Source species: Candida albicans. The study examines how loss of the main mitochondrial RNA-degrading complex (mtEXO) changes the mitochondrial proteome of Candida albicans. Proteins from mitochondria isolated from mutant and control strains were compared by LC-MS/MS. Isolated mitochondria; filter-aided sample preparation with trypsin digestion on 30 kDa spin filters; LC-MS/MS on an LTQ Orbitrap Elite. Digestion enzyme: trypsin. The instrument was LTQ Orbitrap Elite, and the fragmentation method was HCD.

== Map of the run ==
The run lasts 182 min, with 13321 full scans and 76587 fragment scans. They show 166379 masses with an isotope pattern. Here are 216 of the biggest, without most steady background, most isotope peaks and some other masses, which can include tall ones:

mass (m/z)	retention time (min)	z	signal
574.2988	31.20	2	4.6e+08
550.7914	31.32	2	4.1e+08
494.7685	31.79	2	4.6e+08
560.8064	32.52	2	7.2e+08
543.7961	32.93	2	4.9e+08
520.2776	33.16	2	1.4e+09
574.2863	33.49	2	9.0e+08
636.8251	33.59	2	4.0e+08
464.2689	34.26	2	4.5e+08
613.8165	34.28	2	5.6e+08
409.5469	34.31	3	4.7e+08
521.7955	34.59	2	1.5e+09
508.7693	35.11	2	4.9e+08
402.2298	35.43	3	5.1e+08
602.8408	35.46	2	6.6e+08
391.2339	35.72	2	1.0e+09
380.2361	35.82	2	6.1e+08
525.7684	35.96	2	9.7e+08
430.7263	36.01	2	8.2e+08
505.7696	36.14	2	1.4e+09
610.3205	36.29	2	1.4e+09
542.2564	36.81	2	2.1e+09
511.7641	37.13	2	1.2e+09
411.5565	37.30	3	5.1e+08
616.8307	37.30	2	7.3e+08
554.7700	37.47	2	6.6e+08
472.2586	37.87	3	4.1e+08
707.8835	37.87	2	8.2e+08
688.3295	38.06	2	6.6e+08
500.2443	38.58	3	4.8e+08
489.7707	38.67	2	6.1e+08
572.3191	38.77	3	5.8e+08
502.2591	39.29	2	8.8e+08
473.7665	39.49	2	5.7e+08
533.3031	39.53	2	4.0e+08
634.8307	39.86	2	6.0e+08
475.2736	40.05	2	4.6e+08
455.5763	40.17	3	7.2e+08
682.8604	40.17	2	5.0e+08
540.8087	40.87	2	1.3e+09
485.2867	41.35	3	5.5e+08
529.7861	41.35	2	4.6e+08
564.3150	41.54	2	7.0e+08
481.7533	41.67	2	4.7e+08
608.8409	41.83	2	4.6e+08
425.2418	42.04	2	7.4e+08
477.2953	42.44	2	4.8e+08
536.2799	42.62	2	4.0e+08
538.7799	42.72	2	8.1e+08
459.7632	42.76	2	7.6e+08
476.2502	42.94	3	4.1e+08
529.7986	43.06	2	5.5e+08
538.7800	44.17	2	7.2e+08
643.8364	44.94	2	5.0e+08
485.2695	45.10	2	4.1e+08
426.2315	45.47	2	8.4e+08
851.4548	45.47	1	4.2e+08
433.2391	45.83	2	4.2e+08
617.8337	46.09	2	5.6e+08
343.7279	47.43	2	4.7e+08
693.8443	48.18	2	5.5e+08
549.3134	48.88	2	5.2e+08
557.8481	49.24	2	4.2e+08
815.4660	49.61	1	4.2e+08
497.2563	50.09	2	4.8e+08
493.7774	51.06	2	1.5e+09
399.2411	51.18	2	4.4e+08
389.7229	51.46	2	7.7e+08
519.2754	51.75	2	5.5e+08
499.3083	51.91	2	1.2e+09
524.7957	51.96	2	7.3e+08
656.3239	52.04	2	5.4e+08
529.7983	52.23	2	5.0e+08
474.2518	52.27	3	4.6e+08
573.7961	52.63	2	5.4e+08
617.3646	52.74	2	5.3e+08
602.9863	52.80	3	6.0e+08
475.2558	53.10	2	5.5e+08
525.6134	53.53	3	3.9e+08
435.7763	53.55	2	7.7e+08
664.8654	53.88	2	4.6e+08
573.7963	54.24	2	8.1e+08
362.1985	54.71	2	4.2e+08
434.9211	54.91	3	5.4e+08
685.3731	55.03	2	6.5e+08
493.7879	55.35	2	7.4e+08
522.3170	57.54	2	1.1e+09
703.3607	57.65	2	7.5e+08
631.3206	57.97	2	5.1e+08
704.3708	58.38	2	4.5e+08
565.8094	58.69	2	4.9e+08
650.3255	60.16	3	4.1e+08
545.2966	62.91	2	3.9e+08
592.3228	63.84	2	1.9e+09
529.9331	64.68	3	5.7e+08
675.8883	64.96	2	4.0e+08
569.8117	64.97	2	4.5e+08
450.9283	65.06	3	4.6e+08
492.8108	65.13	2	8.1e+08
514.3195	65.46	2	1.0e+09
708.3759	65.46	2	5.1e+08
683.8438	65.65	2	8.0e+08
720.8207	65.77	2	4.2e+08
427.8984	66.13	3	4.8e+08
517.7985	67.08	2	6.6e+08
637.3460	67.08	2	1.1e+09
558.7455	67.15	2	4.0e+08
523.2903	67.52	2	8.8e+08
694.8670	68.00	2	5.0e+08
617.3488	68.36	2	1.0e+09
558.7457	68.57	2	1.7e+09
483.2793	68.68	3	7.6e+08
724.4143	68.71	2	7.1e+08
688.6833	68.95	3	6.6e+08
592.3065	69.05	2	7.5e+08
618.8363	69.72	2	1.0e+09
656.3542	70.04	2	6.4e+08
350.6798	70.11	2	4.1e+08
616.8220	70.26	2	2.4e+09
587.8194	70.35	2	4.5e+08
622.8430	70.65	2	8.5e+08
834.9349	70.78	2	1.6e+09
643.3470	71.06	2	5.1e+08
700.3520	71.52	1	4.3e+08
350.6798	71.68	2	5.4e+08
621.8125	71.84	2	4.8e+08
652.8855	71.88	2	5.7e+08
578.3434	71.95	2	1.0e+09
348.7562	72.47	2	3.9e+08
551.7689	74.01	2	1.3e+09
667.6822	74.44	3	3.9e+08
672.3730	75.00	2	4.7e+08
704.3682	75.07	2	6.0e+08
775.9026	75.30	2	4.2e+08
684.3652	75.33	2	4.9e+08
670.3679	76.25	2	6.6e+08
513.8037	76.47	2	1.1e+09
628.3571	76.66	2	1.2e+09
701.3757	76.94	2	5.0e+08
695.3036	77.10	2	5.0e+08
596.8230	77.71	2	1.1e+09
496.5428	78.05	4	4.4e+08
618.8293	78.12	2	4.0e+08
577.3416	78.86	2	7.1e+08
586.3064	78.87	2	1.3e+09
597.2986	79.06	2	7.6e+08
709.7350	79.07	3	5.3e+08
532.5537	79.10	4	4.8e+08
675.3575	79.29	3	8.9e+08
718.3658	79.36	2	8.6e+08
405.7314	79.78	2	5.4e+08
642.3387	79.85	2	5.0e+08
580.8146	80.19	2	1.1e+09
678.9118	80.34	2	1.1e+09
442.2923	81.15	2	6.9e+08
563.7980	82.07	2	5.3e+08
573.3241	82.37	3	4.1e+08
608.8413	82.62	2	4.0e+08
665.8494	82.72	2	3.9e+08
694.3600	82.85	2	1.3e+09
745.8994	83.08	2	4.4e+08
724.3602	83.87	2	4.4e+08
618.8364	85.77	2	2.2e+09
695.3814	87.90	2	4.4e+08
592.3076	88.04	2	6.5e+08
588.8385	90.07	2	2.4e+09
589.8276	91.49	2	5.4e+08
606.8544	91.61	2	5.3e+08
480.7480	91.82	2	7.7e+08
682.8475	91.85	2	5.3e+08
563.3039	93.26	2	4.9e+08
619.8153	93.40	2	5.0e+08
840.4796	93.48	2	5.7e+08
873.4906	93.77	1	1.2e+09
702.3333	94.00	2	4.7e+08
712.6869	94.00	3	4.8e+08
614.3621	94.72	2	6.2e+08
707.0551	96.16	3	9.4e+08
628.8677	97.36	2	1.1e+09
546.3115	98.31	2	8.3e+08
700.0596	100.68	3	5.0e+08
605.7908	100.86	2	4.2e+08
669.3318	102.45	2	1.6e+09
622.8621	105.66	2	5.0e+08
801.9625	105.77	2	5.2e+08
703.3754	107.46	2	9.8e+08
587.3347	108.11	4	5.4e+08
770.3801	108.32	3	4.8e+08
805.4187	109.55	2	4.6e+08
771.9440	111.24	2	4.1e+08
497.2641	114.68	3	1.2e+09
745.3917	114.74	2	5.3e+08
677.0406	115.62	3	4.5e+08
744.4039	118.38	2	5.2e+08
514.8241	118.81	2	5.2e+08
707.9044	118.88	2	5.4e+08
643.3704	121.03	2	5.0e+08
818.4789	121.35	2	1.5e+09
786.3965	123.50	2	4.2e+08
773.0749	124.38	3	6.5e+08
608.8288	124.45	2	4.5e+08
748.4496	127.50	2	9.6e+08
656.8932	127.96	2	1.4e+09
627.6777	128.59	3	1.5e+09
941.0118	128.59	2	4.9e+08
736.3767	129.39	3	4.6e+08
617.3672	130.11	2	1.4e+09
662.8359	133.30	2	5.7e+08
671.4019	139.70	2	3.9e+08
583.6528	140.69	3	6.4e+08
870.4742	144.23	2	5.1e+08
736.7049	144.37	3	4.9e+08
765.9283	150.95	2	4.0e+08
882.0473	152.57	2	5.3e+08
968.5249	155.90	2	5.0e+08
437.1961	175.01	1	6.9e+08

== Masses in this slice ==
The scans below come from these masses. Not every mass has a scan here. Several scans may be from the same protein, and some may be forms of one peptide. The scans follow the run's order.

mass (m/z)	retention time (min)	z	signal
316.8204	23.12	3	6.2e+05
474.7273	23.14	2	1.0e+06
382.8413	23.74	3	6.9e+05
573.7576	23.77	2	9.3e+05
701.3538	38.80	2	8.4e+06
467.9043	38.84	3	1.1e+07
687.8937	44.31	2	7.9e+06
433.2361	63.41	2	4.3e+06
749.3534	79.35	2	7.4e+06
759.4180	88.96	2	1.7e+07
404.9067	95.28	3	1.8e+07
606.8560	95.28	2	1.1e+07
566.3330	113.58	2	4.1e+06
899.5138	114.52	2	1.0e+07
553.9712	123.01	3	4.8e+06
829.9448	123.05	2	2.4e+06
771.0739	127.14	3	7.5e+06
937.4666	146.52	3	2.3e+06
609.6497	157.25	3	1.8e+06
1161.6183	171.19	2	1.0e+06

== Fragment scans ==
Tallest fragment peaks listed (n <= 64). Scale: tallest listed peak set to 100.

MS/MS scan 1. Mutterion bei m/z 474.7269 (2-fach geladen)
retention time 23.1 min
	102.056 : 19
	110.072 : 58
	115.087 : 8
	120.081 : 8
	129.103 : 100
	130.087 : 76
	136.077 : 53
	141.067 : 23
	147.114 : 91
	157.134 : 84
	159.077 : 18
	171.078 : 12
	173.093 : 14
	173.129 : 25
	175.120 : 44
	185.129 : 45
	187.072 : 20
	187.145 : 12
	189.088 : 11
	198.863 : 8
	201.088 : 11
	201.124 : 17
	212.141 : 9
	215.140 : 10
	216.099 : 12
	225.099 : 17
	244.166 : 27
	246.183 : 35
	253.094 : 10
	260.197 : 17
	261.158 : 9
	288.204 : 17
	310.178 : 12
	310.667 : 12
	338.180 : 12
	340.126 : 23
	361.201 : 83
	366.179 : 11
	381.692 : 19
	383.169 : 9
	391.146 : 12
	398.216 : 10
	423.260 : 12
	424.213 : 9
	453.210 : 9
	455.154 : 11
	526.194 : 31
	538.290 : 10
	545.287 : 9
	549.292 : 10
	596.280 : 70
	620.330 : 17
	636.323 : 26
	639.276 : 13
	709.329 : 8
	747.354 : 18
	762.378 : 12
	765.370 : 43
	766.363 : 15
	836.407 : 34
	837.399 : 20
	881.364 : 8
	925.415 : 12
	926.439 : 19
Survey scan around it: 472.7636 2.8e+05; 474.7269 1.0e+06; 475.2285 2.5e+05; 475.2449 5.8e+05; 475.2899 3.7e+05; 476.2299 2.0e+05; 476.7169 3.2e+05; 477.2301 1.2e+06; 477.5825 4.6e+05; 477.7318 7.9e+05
Ions assigned: 147.114 is y1, 310.178 is y2, 423.260 is y3, 538.290 is y4, 338.180 is y5++, 762.378 is y6, 381.692 is y6++, 187.072 is b2, 526.194 is b5, 639.276 is b6, 129.103 is y1-H2O, 130.087 is y1-NH3, 159.077 is a2, 340.126 is internal DSH, 366.179 is internal HDL, 453.210 is internal SHDL, 455.154 is internal DSHD, 110.072 is H immonium, 136.077 is Y immonium
First choice: ADSHDLYK
Confidence in the match: confident
Source protein: J domain-containing protein (FOB64_005439, A0A8H6BX46)
Likely interfering peptide: LAESTSDVK (2+, m/z 475.25): 185.129 is b2, 246.183 is y2, 549.292 is y5, 636.323 is y6, 765.370 is y7, 836.407 is y8

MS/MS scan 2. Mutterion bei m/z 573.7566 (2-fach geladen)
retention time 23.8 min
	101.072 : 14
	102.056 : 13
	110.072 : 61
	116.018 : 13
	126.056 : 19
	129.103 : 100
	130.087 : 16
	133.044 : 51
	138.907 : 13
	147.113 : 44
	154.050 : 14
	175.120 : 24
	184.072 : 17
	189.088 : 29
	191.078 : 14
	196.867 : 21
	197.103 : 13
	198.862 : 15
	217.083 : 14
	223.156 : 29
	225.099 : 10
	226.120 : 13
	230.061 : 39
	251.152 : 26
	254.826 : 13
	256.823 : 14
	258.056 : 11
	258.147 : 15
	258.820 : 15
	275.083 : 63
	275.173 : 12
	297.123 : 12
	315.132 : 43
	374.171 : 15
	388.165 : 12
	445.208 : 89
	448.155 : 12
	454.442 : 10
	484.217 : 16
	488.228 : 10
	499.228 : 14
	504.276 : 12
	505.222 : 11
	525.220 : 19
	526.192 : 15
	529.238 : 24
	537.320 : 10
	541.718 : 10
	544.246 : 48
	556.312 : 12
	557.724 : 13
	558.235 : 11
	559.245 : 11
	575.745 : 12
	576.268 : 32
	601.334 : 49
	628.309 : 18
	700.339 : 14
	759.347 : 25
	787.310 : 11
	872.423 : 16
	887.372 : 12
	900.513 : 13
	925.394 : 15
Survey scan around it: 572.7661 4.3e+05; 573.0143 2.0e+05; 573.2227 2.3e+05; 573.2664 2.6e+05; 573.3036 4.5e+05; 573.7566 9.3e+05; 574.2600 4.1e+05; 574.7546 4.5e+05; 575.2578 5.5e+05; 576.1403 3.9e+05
Ions assigned: 147.113 is y1, 275.173 is y2, 628.309 is y5, 759.347 is y6, 872.423 is y7, 275.083 is b2, 388.165 is b3, 129.103 is y1-H2O, 130.087 is y1-NH3, 258.147 is y2-NH3, 258.056 is b2-NH3, 133.044 is a1, 101.072 is Q immonium, 102.056 is E immonium, 110.072 is H immonium
First choice: C(cam)NLMSHEQK
Confidence in the match: confident
Source protein: Dolichyl-phosphate-mannose--protein mannosyltransferase 5 (PMT5, Q5ACU3)

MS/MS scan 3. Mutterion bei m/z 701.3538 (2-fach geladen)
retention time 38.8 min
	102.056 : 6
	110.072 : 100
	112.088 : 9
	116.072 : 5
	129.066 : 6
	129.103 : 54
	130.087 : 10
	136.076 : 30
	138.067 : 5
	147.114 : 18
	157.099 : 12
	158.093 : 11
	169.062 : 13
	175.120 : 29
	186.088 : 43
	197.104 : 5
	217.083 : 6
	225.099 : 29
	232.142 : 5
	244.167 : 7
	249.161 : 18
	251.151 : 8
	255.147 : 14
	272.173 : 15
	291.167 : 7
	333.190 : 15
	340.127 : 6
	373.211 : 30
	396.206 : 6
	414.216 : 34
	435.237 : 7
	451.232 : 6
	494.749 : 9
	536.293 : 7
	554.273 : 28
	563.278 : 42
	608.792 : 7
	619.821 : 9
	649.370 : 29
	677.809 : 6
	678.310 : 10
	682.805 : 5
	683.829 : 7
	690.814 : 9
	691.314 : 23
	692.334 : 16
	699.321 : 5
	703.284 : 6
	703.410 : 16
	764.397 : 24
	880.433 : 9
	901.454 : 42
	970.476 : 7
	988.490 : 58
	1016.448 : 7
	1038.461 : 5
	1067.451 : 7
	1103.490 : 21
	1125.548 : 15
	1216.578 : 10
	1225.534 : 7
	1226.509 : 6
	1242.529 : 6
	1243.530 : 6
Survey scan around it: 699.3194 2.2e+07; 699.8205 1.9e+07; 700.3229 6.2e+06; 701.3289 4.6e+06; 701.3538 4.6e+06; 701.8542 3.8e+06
Ions assigned: 175.120 is y1, 272.173 is y2, 435.237 is y3, 649.370 is y5, 764.397 is y6, 901.454 is y7, 451.232 is y7++, 988.490 is y8, 494.749 is y8++, 1125.548 is y9, 563.278 is y9++, 619.821 is y10++, 414.216 is b3, 158.093 is y1-NH3, 255.147 is y2-NH3, 970.476 is y8-H2O, 554.273 is y9-H2O++, 396.206 is b3-H2O, 249.161 is a2, 197.104 is internal HS-CO, 225.099 is internal HS, 251.151 is internal LH, 340.127 is internal SHD, 110.072 is H immonium, 112.088 is R-NH3 immonium, 136.076 is Y immonium
First choice: YLHSHDLTYPR
Confidence in the match: confident
Source protein: Dolichyl-phosphate-mannose--protein mannosyltransferase 5 (PMT5, Q5ACU3)

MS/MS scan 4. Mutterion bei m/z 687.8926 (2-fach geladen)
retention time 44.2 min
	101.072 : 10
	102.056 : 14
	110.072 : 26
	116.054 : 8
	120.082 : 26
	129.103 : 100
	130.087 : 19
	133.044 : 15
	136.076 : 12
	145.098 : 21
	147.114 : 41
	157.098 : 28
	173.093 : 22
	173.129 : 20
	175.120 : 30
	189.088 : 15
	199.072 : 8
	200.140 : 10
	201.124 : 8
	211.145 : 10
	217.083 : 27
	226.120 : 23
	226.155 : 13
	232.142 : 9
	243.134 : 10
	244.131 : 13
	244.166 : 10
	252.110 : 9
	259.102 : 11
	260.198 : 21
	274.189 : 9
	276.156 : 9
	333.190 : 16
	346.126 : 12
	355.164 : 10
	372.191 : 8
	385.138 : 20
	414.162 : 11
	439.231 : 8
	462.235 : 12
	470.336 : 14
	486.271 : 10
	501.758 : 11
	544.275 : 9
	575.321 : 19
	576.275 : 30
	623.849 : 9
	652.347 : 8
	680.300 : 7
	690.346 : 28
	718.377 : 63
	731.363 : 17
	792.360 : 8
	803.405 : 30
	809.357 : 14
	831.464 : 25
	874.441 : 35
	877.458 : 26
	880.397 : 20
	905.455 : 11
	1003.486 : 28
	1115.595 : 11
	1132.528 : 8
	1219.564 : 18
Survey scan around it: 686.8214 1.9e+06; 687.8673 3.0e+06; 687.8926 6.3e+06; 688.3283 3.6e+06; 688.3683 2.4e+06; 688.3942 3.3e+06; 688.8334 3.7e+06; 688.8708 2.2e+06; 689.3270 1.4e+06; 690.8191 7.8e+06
Ions assigned: 147.114 is y1, 260.198 is y2, 470.336 is y4, 575.321 is y10++, 623.849 is y11++, 226.155 is b2, 905.455 is b8, 501.758 is b9++, 1115.595 is b10, 129.103 is y1-H2O, 130.087 is y1-NH3, 877.458 is a8, 102.056 is E immonium, 110.072 is H immonium
First choice: KPHAENDLPLIK
Confidence in the match: confident
Source protein: Dolichyl-phosphate-mannose--protein mannosyltransferase 5 (PMT5, Q5ACU3)
Likely interfering peptide: GVSEEANLNETGR (2+, m/z 688.33): 157.098 is b2, 175.120 is y1, 232.142 is y2, 244.131 is b3, 333.190 is y3, 462.235 is y4, 576.275 is y5, 803.405 is y7, 874.441 is y8, 1003.486 is y9, 1132.528 is y10, 1219.564 is y11

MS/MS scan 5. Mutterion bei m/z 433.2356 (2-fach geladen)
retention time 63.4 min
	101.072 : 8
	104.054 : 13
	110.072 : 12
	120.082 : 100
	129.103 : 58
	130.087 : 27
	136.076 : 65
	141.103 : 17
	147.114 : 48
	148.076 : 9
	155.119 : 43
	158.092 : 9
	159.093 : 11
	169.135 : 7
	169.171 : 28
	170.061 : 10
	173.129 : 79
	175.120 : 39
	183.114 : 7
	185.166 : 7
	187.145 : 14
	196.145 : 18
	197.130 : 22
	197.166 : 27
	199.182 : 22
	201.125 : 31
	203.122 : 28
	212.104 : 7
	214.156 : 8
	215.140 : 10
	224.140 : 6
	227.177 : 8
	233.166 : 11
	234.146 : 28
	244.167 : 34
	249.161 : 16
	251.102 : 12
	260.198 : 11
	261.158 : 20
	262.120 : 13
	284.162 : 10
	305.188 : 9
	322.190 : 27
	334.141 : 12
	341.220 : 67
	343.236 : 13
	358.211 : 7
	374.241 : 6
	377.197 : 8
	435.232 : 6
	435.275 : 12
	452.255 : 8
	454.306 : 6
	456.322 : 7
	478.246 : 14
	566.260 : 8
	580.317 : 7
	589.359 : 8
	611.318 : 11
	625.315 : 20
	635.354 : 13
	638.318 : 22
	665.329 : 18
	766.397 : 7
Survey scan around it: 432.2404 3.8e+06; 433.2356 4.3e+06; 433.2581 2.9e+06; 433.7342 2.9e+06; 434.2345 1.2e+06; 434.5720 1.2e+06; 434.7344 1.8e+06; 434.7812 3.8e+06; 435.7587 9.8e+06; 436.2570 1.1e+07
Ions assigned: 147.114 is y1, 261.158 is y2, 374.241 is y3, 635.354 is y5, 766.397 is y6, 129.103 is y1-H2O, 130.087 is y1-NH3, 203.122 is a2, 104.054 is M immonium, 120.082 is F immonium
First choice: VMFNLNK
Confidence in the match: confident
Source protein: Dolichyl-phosphate-mannose--protein mannosyltransferase 5 (PMT5, Q5ACU3)

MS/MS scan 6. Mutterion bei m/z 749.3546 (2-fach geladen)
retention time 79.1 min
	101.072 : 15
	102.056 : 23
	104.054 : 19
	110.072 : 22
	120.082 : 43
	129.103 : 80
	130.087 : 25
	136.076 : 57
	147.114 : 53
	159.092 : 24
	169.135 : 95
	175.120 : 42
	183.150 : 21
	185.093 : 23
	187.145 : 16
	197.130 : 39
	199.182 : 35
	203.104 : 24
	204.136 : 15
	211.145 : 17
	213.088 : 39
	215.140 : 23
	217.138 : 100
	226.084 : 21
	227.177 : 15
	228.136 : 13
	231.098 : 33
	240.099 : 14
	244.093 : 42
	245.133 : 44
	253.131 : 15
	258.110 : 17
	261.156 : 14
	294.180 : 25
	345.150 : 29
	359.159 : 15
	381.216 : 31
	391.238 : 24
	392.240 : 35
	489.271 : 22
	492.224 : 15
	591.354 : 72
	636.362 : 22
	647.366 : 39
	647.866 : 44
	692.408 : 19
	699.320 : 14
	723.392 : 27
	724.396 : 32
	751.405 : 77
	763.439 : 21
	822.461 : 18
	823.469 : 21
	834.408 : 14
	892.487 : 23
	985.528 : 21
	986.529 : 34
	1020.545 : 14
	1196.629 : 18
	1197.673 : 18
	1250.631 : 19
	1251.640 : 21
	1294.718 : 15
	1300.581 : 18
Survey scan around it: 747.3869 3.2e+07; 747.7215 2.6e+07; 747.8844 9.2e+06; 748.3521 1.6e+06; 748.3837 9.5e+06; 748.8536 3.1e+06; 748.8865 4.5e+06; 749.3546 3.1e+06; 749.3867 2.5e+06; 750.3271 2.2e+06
Ions assigned: 147.114 is y1, 489.271 is y5, 834.408 is y8, 1300.581 is y12, 699.320 is y13++, 197.130 is b2, 129.103 is y1-H2O, 130.087 is y1-NH3, 169.135 is a2, 104.054 is M immonium, 136.076 is Y immonium
First choice: VPDSTYDMVGGLDK via the M+1 peak
Confidence in the match: fairly confident
Source protein: J domain-containing protein (FOB64_005439, A0A8H6BX46)

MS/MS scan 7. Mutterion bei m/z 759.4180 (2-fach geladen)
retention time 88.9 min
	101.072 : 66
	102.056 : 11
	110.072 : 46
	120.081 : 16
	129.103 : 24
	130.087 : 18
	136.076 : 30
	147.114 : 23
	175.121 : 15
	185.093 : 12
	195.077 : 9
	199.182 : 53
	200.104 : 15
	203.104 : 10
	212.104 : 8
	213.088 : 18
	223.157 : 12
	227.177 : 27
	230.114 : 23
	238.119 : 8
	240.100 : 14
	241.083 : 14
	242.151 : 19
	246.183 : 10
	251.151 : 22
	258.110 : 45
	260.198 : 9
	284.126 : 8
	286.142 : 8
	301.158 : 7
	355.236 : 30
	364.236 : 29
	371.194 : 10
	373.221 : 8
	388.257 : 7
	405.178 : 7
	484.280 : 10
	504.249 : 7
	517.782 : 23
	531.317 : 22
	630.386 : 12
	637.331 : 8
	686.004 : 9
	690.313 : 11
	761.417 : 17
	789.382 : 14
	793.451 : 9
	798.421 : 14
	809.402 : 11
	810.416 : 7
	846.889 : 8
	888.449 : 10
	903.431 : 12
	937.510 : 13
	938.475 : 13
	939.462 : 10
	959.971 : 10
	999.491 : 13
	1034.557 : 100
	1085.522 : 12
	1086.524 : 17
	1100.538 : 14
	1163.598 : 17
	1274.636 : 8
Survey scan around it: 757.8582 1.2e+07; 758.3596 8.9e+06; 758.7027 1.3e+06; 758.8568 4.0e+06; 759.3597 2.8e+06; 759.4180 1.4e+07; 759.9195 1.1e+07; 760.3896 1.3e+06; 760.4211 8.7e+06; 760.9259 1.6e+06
Ions assigned: 147.114 is y1, 246.183 is y2, 531.317 is y5, 630.386 is y6, 793.451 is y7, 937.510 is y9, 1034.557 is y10, 517.782 is y10++, 1163.598 is y11, 227.177 is b2, 355.236 is b3, 484.280 is b4, 888.449 is b8, 129.103 is y1-H2O, 130.087 is y1-NH3, 1274.636 is y12-NH3, 637.331 is y12-H2O++, 199.182 is a2, 284.126 is internal EPG, 286.142 is internal VGE, 371.194 is internal LQE, 405.178 is internal PGSY, 504.249 is internal PGSYV, 101.072 is Q immonium, 102.056 is E immonium, 136.076 is Y immonium
First choice: LLQEPGSYVGEVVK
Confidence in the match: confident
Source protein: J domain-containing protein (FOB64_005439, A0A8H6BX46)

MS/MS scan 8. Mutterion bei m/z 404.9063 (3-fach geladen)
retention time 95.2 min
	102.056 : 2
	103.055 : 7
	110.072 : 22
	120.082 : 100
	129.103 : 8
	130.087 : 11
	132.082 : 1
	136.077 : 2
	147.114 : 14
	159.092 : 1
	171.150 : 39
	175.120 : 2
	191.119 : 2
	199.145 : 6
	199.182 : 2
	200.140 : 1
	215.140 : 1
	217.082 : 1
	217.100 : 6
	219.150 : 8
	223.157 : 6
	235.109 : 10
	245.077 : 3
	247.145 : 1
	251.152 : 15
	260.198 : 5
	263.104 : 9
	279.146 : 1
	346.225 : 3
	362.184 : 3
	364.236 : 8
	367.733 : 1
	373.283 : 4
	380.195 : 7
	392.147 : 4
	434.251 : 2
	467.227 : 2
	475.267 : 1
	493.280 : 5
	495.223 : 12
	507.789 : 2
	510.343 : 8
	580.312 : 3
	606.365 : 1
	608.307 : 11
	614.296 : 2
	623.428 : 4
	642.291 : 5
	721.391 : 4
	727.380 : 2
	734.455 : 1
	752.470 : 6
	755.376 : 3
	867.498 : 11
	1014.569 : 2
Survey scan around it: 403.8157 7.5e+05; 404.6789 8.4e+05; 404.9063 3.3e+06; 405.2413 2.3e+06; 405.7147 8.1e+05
Ions assigned: 147.114 is y1, 260.198 is y2, 373.283 is y3, 510.343 is y4, 623.428 is y5, 752.470 is y6, 867.498 is y7, 434.251 is y7++, 1014.569 is y8, 507.789 is y8++, 199.145 is b2, 129.103 is y1-H2O, 130.087 is y1-NH3, 734.455 is y6-H2O, 367.733 is y6-H2O++, 171.150 is a2, 217.082 is internal DE-CO, 219.150 is internal VF-CO, 223.157 is internal IH-CO, 235.109 is internal FD-CO, 245.077 is internal DE, 247.145 is internal VF, 251.152 is internal IH, 263.104 is internal FD, 362.184 is internal EIH-H2O, 364.236 is internal IHL, 380.195 is internal EIH, 392.147 is internal FDE, 493.280 is internal EIHL, 495.223 is internal DEIH, 102.056 is E immonium, 110.072 is H immonium, 120.082 is F immonium
First choice: VVFDEIHLIK
Confidence in the match: confident
Source protein: Dolichyl-phosphate-mannose--protein mannosyltransferase 5 (PMT5, Q5ACU3)

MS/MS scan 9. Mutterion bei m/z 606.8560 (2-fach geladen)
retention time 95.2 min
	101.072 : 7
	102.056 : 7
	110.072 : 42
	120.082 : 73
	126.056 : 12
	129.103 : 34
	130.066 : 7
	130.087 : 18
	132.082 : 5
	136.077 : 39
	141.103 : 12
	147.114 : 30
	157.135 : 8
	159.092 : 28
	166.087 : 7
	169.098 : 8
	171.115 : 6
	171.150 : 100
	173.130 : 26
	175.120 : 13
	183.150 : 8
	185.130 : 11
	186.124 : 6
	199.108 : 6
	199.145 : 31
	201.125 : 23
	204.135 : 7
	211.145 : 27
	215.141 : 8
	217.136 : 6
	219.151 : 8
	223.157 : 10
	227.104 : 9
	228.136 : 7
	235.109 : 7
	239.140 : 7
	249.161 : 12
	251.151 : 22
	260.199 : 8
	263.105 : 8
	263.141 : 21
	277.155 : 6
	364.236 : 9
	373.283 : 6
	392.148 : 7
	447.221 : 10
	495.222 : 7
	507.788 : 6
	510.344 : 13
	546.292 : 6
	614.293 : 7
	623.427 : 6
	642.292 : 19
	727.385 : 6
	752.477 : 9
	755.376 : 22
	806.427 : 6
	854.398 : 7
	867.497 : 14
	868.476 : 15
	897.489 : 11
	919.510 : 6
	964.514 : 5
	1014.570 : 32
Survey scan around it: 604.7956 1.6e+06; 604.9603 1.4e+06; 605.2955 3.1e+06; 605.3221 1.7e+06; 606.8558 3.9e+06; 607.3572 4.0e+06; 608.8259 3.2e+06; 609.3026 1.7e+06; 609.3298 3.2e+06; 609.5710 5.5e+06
The same neutral mass as scan 8, at another charge and at about the same time. The peaks in common include that scan's y2, y3, y4, y5, y6, y7, y8 and y8++.
Ions assigned: 147.114 is y1, 260.199 is y2, 373.283 is y3, 510.344 is y4, 623.427 is y5, 752.477 is y6, 867.497 is y7, 1014.570 is y8, 507.788 is y8++, 199.145 is b2, 129.103 is y1-H2O, 130.087 is y1-NH3, 171.150 is a2, 364.236 is internal IHL, 392.148 is internal FDE, 495.222 is internal DEIH, 102.056 is E immonium, 110.072 is H immonium, 120.082 is F immonium
First choice: VVFDEIHLIK
Confidence in the match: confident
Source protein: Dolichyl-phosphate-mannose--protein mannosyltransferase 5 (PMT5, Q5ACU3)

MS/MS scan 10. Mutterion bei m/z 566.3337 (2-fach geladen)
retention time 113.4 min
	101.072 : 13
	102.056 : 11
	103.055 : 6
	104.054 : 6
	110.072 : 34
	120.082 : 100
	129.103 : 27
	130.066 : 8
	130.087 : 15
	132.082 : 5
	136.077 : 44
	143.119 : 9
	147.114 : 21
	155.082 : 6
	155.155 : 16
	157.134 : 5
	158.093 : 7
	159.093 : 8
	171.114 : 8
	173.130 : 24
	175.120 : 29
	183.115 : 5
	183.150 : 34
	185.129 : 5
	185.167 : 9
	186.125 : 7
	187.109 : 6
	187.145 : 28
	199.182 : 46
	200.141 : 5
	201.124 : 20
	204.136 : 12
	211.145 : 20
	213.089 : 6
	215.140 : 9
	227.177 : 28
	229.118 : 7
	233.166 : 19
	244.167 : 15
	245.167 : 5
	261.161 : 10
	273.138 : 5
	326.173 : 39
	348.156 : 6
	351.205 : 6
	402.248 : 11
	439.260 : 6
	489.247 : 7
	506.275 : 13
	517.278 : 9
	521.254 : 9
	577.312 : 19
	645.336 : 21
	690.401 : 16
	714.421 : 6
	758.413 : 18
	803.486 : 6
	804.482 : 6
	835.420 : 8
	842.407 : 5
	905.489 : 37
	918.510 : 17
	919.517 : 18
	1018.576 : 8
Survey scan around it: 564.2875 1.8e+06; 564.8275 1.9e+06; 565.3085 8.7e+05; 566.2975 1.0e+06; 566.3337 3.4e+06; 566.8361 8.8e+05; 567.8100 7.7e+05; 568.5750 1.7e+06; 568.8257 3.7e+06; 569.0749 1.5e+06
Ions assigned: 175.120 is y1, 402.248 is y3, 517.278 is y4, 645.336 is y5, 758.413 is y6, 905.489 is y7, 1018.576 is y8, 227.177 is b2, 158.093 is y1-NH3, 199.182 is a2, 101.072 is Q immonium, 120.082 is F immonium
First choice: ILFLQDLNR
Confidence in the match: confident
Source protein: J domain-containing protein (FOB64_005439, A0A8H6BX46)

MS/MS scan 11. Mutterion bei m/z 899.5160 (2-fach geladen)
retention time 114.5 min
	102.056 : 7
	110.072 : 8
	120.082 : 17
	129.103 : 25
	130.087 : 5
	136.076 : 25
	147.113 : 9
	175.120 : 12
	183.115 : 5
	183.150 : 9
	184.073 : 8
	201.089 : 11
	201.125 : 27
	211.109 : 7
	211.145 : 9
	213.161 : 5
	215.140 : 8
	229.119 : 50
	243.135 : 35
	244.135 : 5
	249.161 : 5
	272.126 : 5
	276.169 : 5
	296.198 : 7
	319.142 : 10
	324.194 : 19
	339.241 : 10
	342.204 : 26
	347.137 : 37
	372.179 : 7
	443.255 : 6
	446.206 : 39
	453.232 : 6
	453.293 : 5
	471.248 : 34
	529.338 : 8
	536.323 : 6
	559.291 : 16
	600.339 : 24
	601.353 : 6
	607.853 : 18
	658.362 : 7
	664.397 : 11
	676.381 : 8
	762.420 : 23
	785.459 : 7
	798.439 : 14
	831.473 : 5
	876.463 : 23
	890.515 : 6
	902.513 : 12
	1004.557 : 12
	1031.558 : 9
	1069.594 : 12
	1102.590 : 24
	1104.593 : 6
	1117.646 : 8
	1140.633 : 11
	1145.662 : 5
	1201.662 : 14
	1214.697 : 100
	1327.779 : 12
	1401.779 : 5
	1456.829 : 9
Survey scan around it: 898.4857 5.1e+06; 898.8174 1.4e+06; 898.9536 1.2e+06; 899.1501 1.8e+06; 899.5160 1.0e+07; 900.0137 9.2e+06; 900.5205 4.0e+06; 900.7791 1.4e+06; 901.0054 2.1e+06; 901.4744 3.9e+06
Ions assigned: 175.120 is y1, 276.169 is y2, 536.323 is y4, 762.420 is y6, 876.463 is y7, 1004.557 is y8, 1117.646 is y9, 1214.697 is y10, 607.853 is y10++, 1327.779 is y11, 664.397 is y11++, 1456.829 is y12, 785.459 is y13++, 229.119 is b2, 342.204 is b3, 471.248 is b4, 211.109 is b2-H2O, 324.194 is b3-H2O, 102.056 is a1, 201.125 is a2, 443.255 is a4, 890.515 is precursor-H2O++, 183.150 is internal LP-CO, 211.145 is internal LP, 213.161 is internal VI, 215.140 is internal IE-CO, 243.135 is internal IE, 339.241 is internal PLK, 120.082 is F immonium
First choice: EVIELPLKNPELFTR
Confidence in the match: confident
Source protein: a variant or close relative of J domain-containing protein (FOB64_005439, A0A8H6BX46)

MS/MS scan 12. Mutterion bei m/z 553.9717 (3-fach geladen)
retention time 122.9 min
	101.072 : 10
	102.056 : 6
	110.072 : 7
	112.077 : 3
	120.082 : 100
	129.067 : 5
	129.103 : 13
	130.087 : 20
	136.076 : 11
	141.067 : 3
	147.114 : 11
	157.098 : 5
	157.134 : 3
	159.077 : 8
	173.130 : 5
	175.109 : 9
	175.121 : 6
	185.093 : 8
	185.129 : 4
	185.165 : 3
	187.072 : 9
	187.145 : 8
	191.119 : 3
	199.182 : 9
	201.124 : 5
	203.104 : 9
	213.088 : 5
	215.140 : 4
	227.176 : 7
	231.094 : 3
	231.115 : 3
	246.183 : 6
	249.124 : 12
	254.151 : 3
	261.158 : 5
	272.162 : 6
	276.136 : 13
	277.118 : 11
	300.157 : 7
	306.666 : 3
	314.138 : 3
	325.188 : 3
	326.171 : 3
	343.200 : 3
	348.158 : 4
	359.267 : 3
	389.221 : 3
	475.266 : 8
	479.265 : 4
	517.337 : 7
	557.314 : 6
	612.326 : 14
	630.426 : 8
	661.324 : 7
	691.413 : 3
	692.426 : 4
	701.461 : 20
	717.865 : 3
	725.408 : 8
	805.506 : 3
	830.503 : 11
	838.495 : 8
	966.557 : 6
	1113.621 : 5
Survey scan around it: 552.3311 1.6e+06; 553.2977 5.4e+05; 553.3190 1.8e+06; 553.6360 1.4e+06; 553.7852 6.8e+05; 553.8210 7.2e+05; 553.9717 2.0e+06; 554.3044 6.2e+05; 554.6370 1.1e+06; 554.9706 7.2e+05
Ions assigned: 175.121 is y1, 475.266 is y4, 612.326 is y5, 306.666 is y5++, 725.408 is y6, 838.495 is y7, 966.557 is y8, 1113.621 is y9, 557.314 is y9++, 203.104 is b2, 185.093 is b2-H2O, 314.138 is b3-H2O, 175.109 is a2, 389.221 is internal IFQ, 101.072 is Q immonium, 102.056 is E immonium, 110.072 is H immonium, 120.082 is F immonium
First choice: TTETIFQLIHQATR via the M+1 peak
Confidence in the match: confident
Source protein: Dolichyl-phosphate-mannose--protein mannosyltransferase 5 (PMT5, Q5ACU3)

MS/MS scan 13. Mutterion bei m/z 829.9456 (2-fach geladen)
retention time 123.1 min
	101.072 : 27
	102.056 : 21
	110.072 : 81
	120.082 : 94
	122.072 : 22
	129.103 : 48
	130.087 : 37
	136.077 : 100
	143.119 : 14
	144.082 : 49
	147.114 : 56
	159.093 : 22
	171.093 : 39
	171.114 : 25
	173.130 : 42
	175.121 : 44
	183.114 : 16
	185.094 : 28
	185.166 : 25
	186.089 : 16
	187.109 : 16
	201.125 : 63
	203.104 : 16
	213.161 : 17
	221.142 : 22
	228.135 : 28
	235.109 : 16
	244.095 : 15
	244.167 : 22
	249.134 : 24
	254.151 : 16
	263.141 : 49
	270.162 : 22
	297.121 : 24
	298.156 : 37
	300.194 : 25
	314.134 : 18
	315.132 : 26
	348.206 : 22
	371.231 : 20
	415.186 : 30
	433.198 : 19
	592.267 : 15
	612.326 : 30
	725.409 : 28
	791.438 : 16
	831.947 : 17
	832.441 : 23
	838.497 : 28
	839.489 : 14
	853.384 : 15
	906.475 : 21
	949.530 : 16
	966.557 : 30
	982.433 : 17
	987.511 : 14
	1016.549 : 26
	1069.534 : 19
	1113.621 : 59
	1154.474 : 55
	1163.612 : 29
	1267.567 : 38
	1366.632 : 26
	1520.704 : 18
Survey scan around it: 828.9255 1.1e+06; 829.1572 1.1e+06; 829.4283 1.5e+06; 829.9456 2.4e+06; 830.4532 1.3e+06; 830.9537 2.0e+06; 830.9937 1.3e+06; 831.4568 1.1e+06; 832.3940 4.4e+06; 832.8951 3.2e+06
Ions assigned: 175.121 is y1, 612.326 is y5, 725.409 is y6, 838.497 is y7, 966.557 is y8, 1113.621 is y9, 203.104 is b2, 433.198 is b4, 949.530 is y8-NH3, 185.094 is b2-H2O, 314.134 is b3-H2O, 415.186 is b4-H2O, 101.072 is Q immonium, 102.056 is E immonium, 110.072 is H immonium, 120.082 is F immonium
First choice: TTETIFQLIHQATR
Confidence in the match: fairly confident
Source protein: Dolichyl-phosphate-mannose--protein mannosyltransferase 5 (PMT5, Q5ACU3)

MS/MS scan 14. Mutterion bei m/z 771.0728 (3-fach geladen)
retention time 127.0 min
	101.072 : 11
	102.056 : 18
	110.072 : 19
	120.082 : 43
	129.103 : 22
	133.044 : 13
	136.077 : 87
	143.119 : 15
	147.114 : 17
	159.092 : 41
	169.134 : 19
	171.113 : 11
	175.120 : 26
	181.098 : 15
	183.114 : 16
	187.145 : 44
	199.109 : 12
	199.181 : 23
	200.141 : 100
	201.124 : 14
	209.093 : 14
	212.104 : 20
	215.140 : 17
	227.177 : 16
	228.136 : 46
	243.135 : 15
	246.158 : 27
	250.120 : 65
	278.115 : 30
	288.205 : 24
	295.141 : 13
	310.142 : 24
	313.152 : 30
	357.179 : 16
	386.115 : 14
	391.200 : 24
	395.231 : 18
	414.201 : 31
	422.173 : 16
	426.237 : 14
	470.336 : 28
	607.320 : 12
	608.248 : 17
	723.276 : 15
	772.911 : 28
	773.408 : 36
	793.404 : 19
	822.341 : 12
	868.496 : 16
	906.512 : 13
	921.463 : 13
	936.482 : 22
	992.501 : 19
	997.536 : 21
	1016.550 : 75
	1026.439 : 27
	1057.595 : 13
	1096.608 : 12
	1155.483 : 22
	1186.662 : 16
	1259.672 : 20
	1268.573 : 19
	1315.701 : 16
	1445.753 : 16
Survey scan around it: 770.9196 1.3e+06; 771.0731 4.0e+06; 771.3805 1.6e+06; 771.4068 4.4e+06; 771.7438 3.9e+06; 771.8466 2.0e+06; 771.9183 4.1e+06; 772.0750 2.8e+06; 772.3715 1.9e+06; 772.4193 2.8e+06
Ions assigned: 147.114 is y1, 187.145 is y3++, 470.336 is y4, 868.496 is y8, 997.536 is y9, 1096.608 is y10, 1259.672 is y11, 1445.753 is y12, 129.103 is y1-H2O, 426.237 is y8-NH3++, 209.093 is b2-H2O, 310.142 is b3-H2O, 102.056 is a1, 199.109 is a2, 295.141 is internal PNT-H2O, 313.152 is internal PNT, 110.072 is H immonium, 136.077 is Y immonium, 159.092 is W immonium
First choice: EPTIPNTLWYVESSSHPLLK
Confidence in the match: fairly confident
Source protein: Dolichyl-phosphate-mannose--protein mannosyltransferase 5 (PMT5, Q5ACU3)
Likely interfering peptide: NIEGLPTMQALLDK (2+, m/z 771.91): 228.136 is b2, 357.179 is b3, 414.201 is b4, 1016.550 is y9, 1186.662 is y11, 1315.701 is y12

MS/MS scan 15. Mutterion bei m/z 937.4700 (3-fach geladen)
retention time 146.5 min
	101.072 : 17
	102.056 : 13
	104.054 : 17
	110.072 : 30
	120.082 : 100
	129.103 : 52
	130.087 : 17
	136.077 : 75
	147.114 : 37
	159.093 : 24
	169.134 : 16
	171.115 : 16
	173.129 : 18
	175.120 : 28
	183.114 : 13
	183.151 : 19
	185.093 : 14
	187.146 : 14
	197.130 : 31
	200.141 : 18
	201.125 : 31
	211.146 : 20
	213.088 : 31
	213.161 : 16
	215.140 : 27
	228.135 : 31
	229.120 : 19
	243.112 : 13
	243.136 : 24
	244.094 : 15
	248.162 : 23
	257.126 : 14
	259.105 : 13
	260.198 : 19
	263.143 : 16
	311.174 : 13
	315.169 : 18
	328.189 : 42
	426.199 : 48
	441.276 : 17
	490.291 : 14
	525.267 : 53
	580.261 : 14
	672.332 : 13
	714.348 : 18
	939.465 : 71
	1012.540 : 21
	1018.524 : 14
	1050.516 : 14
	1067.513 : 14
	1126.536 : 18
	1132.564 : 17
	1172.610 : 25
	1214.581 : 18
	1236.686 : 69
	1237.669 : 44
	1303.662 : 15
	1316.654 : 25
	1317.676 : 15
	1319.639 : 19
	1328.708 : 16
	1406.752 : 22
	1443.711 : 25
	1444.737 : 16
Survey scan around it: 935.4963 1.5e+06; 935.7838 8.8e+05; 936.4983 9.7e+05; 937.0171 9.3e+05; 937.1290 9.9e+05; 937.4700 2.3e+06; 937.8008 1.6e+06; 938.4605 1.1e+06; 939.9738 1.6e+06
Ions assigned: 147.114 is y1, 248.162 is y2, 490.291 is y4, 1018.524 is y8, 1132.564 is y9, 1443.711 is y12, 259.105 is b3, 129.103 is y1-H2O, 130.087 is y1-NH3, 315.169 is internal SNL, 426.199 is internal PDVN, 101.072 is Q immonium, 102.056 is E immonium, 120.082 is F immonium, 136.077 is Y immonium, 159.093 is W immonium
First choice: GSNLQQVTLYDFPDVNNEWVIETK via the M+1 peak
Confidence in the match: leaning
Source protein: Dolichyl-phosphate-mannose--protein mannosyltransferase 5 (PMT5, Q5ACU3), if the peptide is right

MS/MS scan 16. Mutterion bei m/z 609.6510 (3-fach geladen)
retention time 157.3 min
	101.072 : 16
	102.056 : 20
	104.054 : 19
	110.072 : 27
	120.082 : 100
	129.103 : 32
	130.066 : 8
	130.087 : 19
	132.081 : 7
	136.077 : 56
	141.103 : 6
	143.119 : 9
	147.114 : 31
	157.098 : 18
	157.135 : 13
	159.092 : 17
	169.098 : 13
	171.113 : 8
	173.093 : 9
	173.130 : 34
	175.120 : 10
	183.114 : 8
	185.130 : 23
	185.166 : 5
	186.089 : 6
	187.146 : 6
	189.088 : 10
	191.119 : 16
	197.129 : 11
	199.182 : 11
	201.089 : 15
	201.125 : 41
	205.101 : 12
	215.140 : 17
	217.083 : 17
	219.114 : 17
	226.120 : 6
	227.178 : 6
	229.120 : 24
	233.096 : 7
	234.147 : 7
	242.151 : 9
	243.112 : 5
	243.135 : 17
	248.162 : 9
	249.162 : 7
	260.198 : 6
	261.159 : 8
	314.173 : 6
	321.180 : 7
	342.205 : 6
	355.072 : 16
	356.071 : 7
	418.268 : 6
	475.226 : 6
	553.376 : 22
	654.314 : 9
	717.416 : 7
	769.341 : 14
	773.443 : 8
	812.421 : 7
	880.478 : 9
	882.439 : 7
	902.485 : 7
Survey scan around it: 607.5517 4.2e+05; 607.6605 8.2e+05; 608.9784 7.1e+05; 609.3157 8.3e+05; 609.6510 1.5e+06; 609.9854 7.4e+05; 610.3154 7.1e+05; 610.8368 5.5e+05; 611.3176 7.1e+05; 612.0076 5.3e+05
Ions assigned: 147.114 is y1, 234.147 is y2, 321.180 is y3, 654.314 is y6, 769.341 is y7, 233.096 is b2, 475.226 is b4, 129.103 is y1-H2O, 130.087 is y1-NH3, 205.101 is a2, 101.072 is Q immonium, 102.056 is E immonium, 104.054 is M immonium, 120.082 is F immonium
First choice: TMLELLNQLDGFESSK via the M+2 peak
Confidence in the match: fairly confident
Source protein: J domain-containing protein (FOB64_005439, A0A8H6BX46)

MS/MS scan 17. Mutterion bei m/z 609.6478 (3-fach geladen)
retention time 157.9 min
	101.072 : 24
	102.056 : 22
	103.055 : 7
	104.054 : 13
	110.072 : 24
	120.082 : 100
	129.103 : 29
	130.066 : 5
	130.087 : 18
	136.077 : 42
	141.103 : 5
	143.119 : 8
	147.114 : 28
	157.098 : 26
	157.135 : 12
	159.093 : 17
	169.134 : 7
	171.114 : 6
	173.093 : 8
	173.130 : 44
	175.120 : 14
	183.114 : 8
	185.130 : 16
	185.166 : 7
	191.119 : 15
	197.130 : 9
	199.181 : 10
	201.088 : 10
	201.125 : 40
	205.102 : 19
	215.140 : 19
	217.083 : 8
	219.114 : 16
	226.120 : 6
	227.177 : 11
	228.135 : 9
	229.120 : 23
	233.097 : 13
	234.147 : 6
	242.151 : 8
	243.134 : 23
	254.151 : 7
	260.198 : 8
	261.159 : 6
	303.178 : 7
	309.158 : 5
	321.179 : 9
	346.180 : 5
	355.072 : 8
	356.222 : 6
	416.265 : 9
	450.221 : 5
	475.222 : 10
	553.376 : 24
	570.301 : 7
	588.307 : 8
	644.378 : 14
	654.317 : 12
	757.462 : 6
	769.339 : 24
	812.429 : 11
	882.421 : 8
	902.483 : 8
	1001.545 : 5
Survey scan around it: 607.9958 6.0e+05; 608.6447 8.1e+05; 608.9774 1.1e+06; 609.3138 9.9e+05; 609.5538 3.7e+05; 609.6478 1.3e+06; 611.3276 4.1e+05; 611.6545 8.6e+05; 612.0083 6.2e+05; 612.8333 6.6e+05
Ions assigned: 147.114 is y1, 234.147 is y2, 321.179 is y3, 450.221 is y4, 654.317 is y6, 769.339 is y7, 882.421 is y8, 233.097 is b2, 346.180 is b3, 475.222 is b4, 588.307 is b5, 129.103 is y1-H2O, 130.087 is y1-NH3, 570.301 is b5-H2O, 205.102 is a2, 356.222 is internal LEL, 101.072 is Q immonium, 102.056 is E immonium, 104.054 is M immonium, 120.082 is F immonium
First choice: TMLELLNQLDGFESSK via the M+2 peak
Confidence in the match: confident
Source protein: J domain-containing protein (FOB64_005439, A0A8H6BX46)

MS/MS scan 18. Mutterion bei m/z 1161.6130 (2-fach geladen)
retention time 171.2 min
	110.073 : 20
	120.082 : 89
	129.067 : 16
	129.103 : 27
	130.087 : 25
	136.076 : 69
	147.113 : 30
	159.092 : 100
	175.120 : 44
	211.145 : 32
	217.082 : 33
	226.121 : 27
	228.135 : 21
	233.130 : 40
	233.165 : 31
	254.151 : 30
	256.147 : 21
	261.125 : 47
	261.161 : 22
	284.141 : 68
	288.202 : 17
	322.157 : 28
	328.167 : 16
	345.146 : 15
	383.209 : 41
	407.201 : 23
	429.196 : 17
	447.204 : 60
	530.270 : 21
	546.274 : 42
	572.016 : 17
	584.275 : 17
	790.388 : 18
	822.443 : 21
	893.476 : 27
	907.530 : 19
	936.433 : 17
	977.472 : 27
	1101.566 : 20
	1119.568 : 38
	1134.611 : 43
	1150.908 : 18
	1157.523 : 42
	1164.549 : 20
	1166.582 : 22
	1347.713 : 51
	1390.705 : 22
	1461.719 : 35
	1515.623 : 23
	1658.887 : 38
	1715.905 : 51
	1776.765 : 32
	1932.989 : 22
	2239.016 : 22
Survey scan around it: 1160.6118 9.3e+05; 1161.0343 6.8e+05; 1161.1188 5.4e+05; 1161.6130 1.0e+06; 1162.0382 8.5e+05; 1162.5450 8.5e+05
Ions assigned: 175.120 is y1, 288.202 is y2, 822.443 is y6, 893.476 is y7, 1134.611 is y9, 1347.713 is y11, 1658.887 is y14, 1715.905 is y15, 261.161 is b2, 233.165 is a2, 120.082 is F immonium, 136.076 is Y immonium
First choice: LFSEQ(deam)GPTINVLQAYEEIIR via the M+1 peak
Confidence in the match: leaning
Competing matches: LFSEQGPTINVLQAYEEIIR via the M+2 peak, doubtful
A deamidated peptide is hard to tell from a heavier isotope of the unmodified one.
Source protein: J domain-containing protein (FOB64_005439, A0A8H6BX46)

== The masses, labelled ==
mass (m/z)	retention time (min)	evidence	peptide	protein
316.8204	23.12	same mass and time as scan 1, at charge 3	ADSHDLYK	J domain-containing protein (A0A8H6BX46)
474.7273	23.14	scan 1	ADSHDLYK	J domain-containing protein (A0A8H6BX46)
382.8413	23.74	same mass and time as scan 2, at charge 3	C(cam)NLMSHEQK	PMT5
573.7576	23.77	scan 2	C(cam)NLMSHEQK	PMT5
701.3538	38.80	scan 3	YLHSHDLTYPR	PMT5
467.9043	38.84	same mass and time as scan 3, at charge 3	YLHSHDLTYPR	PMT5
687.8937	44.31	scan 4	KPHAENDLPLIK	PMT5
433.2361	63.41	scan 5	VMFNLNK	PMT5
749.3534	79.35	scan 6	VPDSTYDMVGGLDK via the M+1 peak	J domain-containing protein (A0A8H6BX46)
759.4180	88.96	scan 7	LLQEPGSYVGEVVK	J domain-containing protein (A0A8H6BX46)
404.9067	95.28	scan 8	VVFDEIHLIK	PMT5
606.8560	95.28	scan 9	VVFDEIHLIK	PMT5
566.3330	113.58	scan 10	ILFLQDLNR	J domain-containing protein (A0A8H6BX46)
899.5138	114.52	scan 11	EVIELPLKNPELFTR	a variant or close relative of J domain-containing protein (A0A8H6BX46)
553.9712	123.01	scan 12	TTETIFQLIHQATR via the M+1 peak	PMT5
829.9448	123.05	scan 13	TTETIFQLIHQATR	PMT5
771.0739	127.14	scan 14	EPTIPNTLWYVESSSHPLLK	PMT5
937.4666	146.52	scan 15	GSNLQQVTLYDFPDVNNEWVIETK via the M+1 peak (uncertain)	PMT5, if the peptide is right
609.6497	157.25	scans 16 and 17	TMLELLNQLDGFESSK via the M+2 peak	J domain-containing protein (A0A8H6BX46)
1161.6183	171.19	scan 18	LFSEQ(deam)GPTINVLQAYEEIIR via the M+1 peak (uncertain)	J domain-containing protein (A0A8H6BX46)

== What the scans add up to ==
- Scans 1, 6, 7, 10, 11, 16, 17 and 18: 7 peptides of J domain-containing protein (FOB64_005439, A0A8H6BX46) or of its close relatives.
- Scans 2, 3, 4, 5, 8, 9, 12, 13 and 14: 7 peptides of Dolichyl-phosphate-mannose--protein mannosyltransferase 5 (PMT5, Q5ACU3). These scans cover residues 57-66, 322-332, 430-441, 444-466, 482-501 and 524-530 of its 725 residues. Scan 15 may belong here too.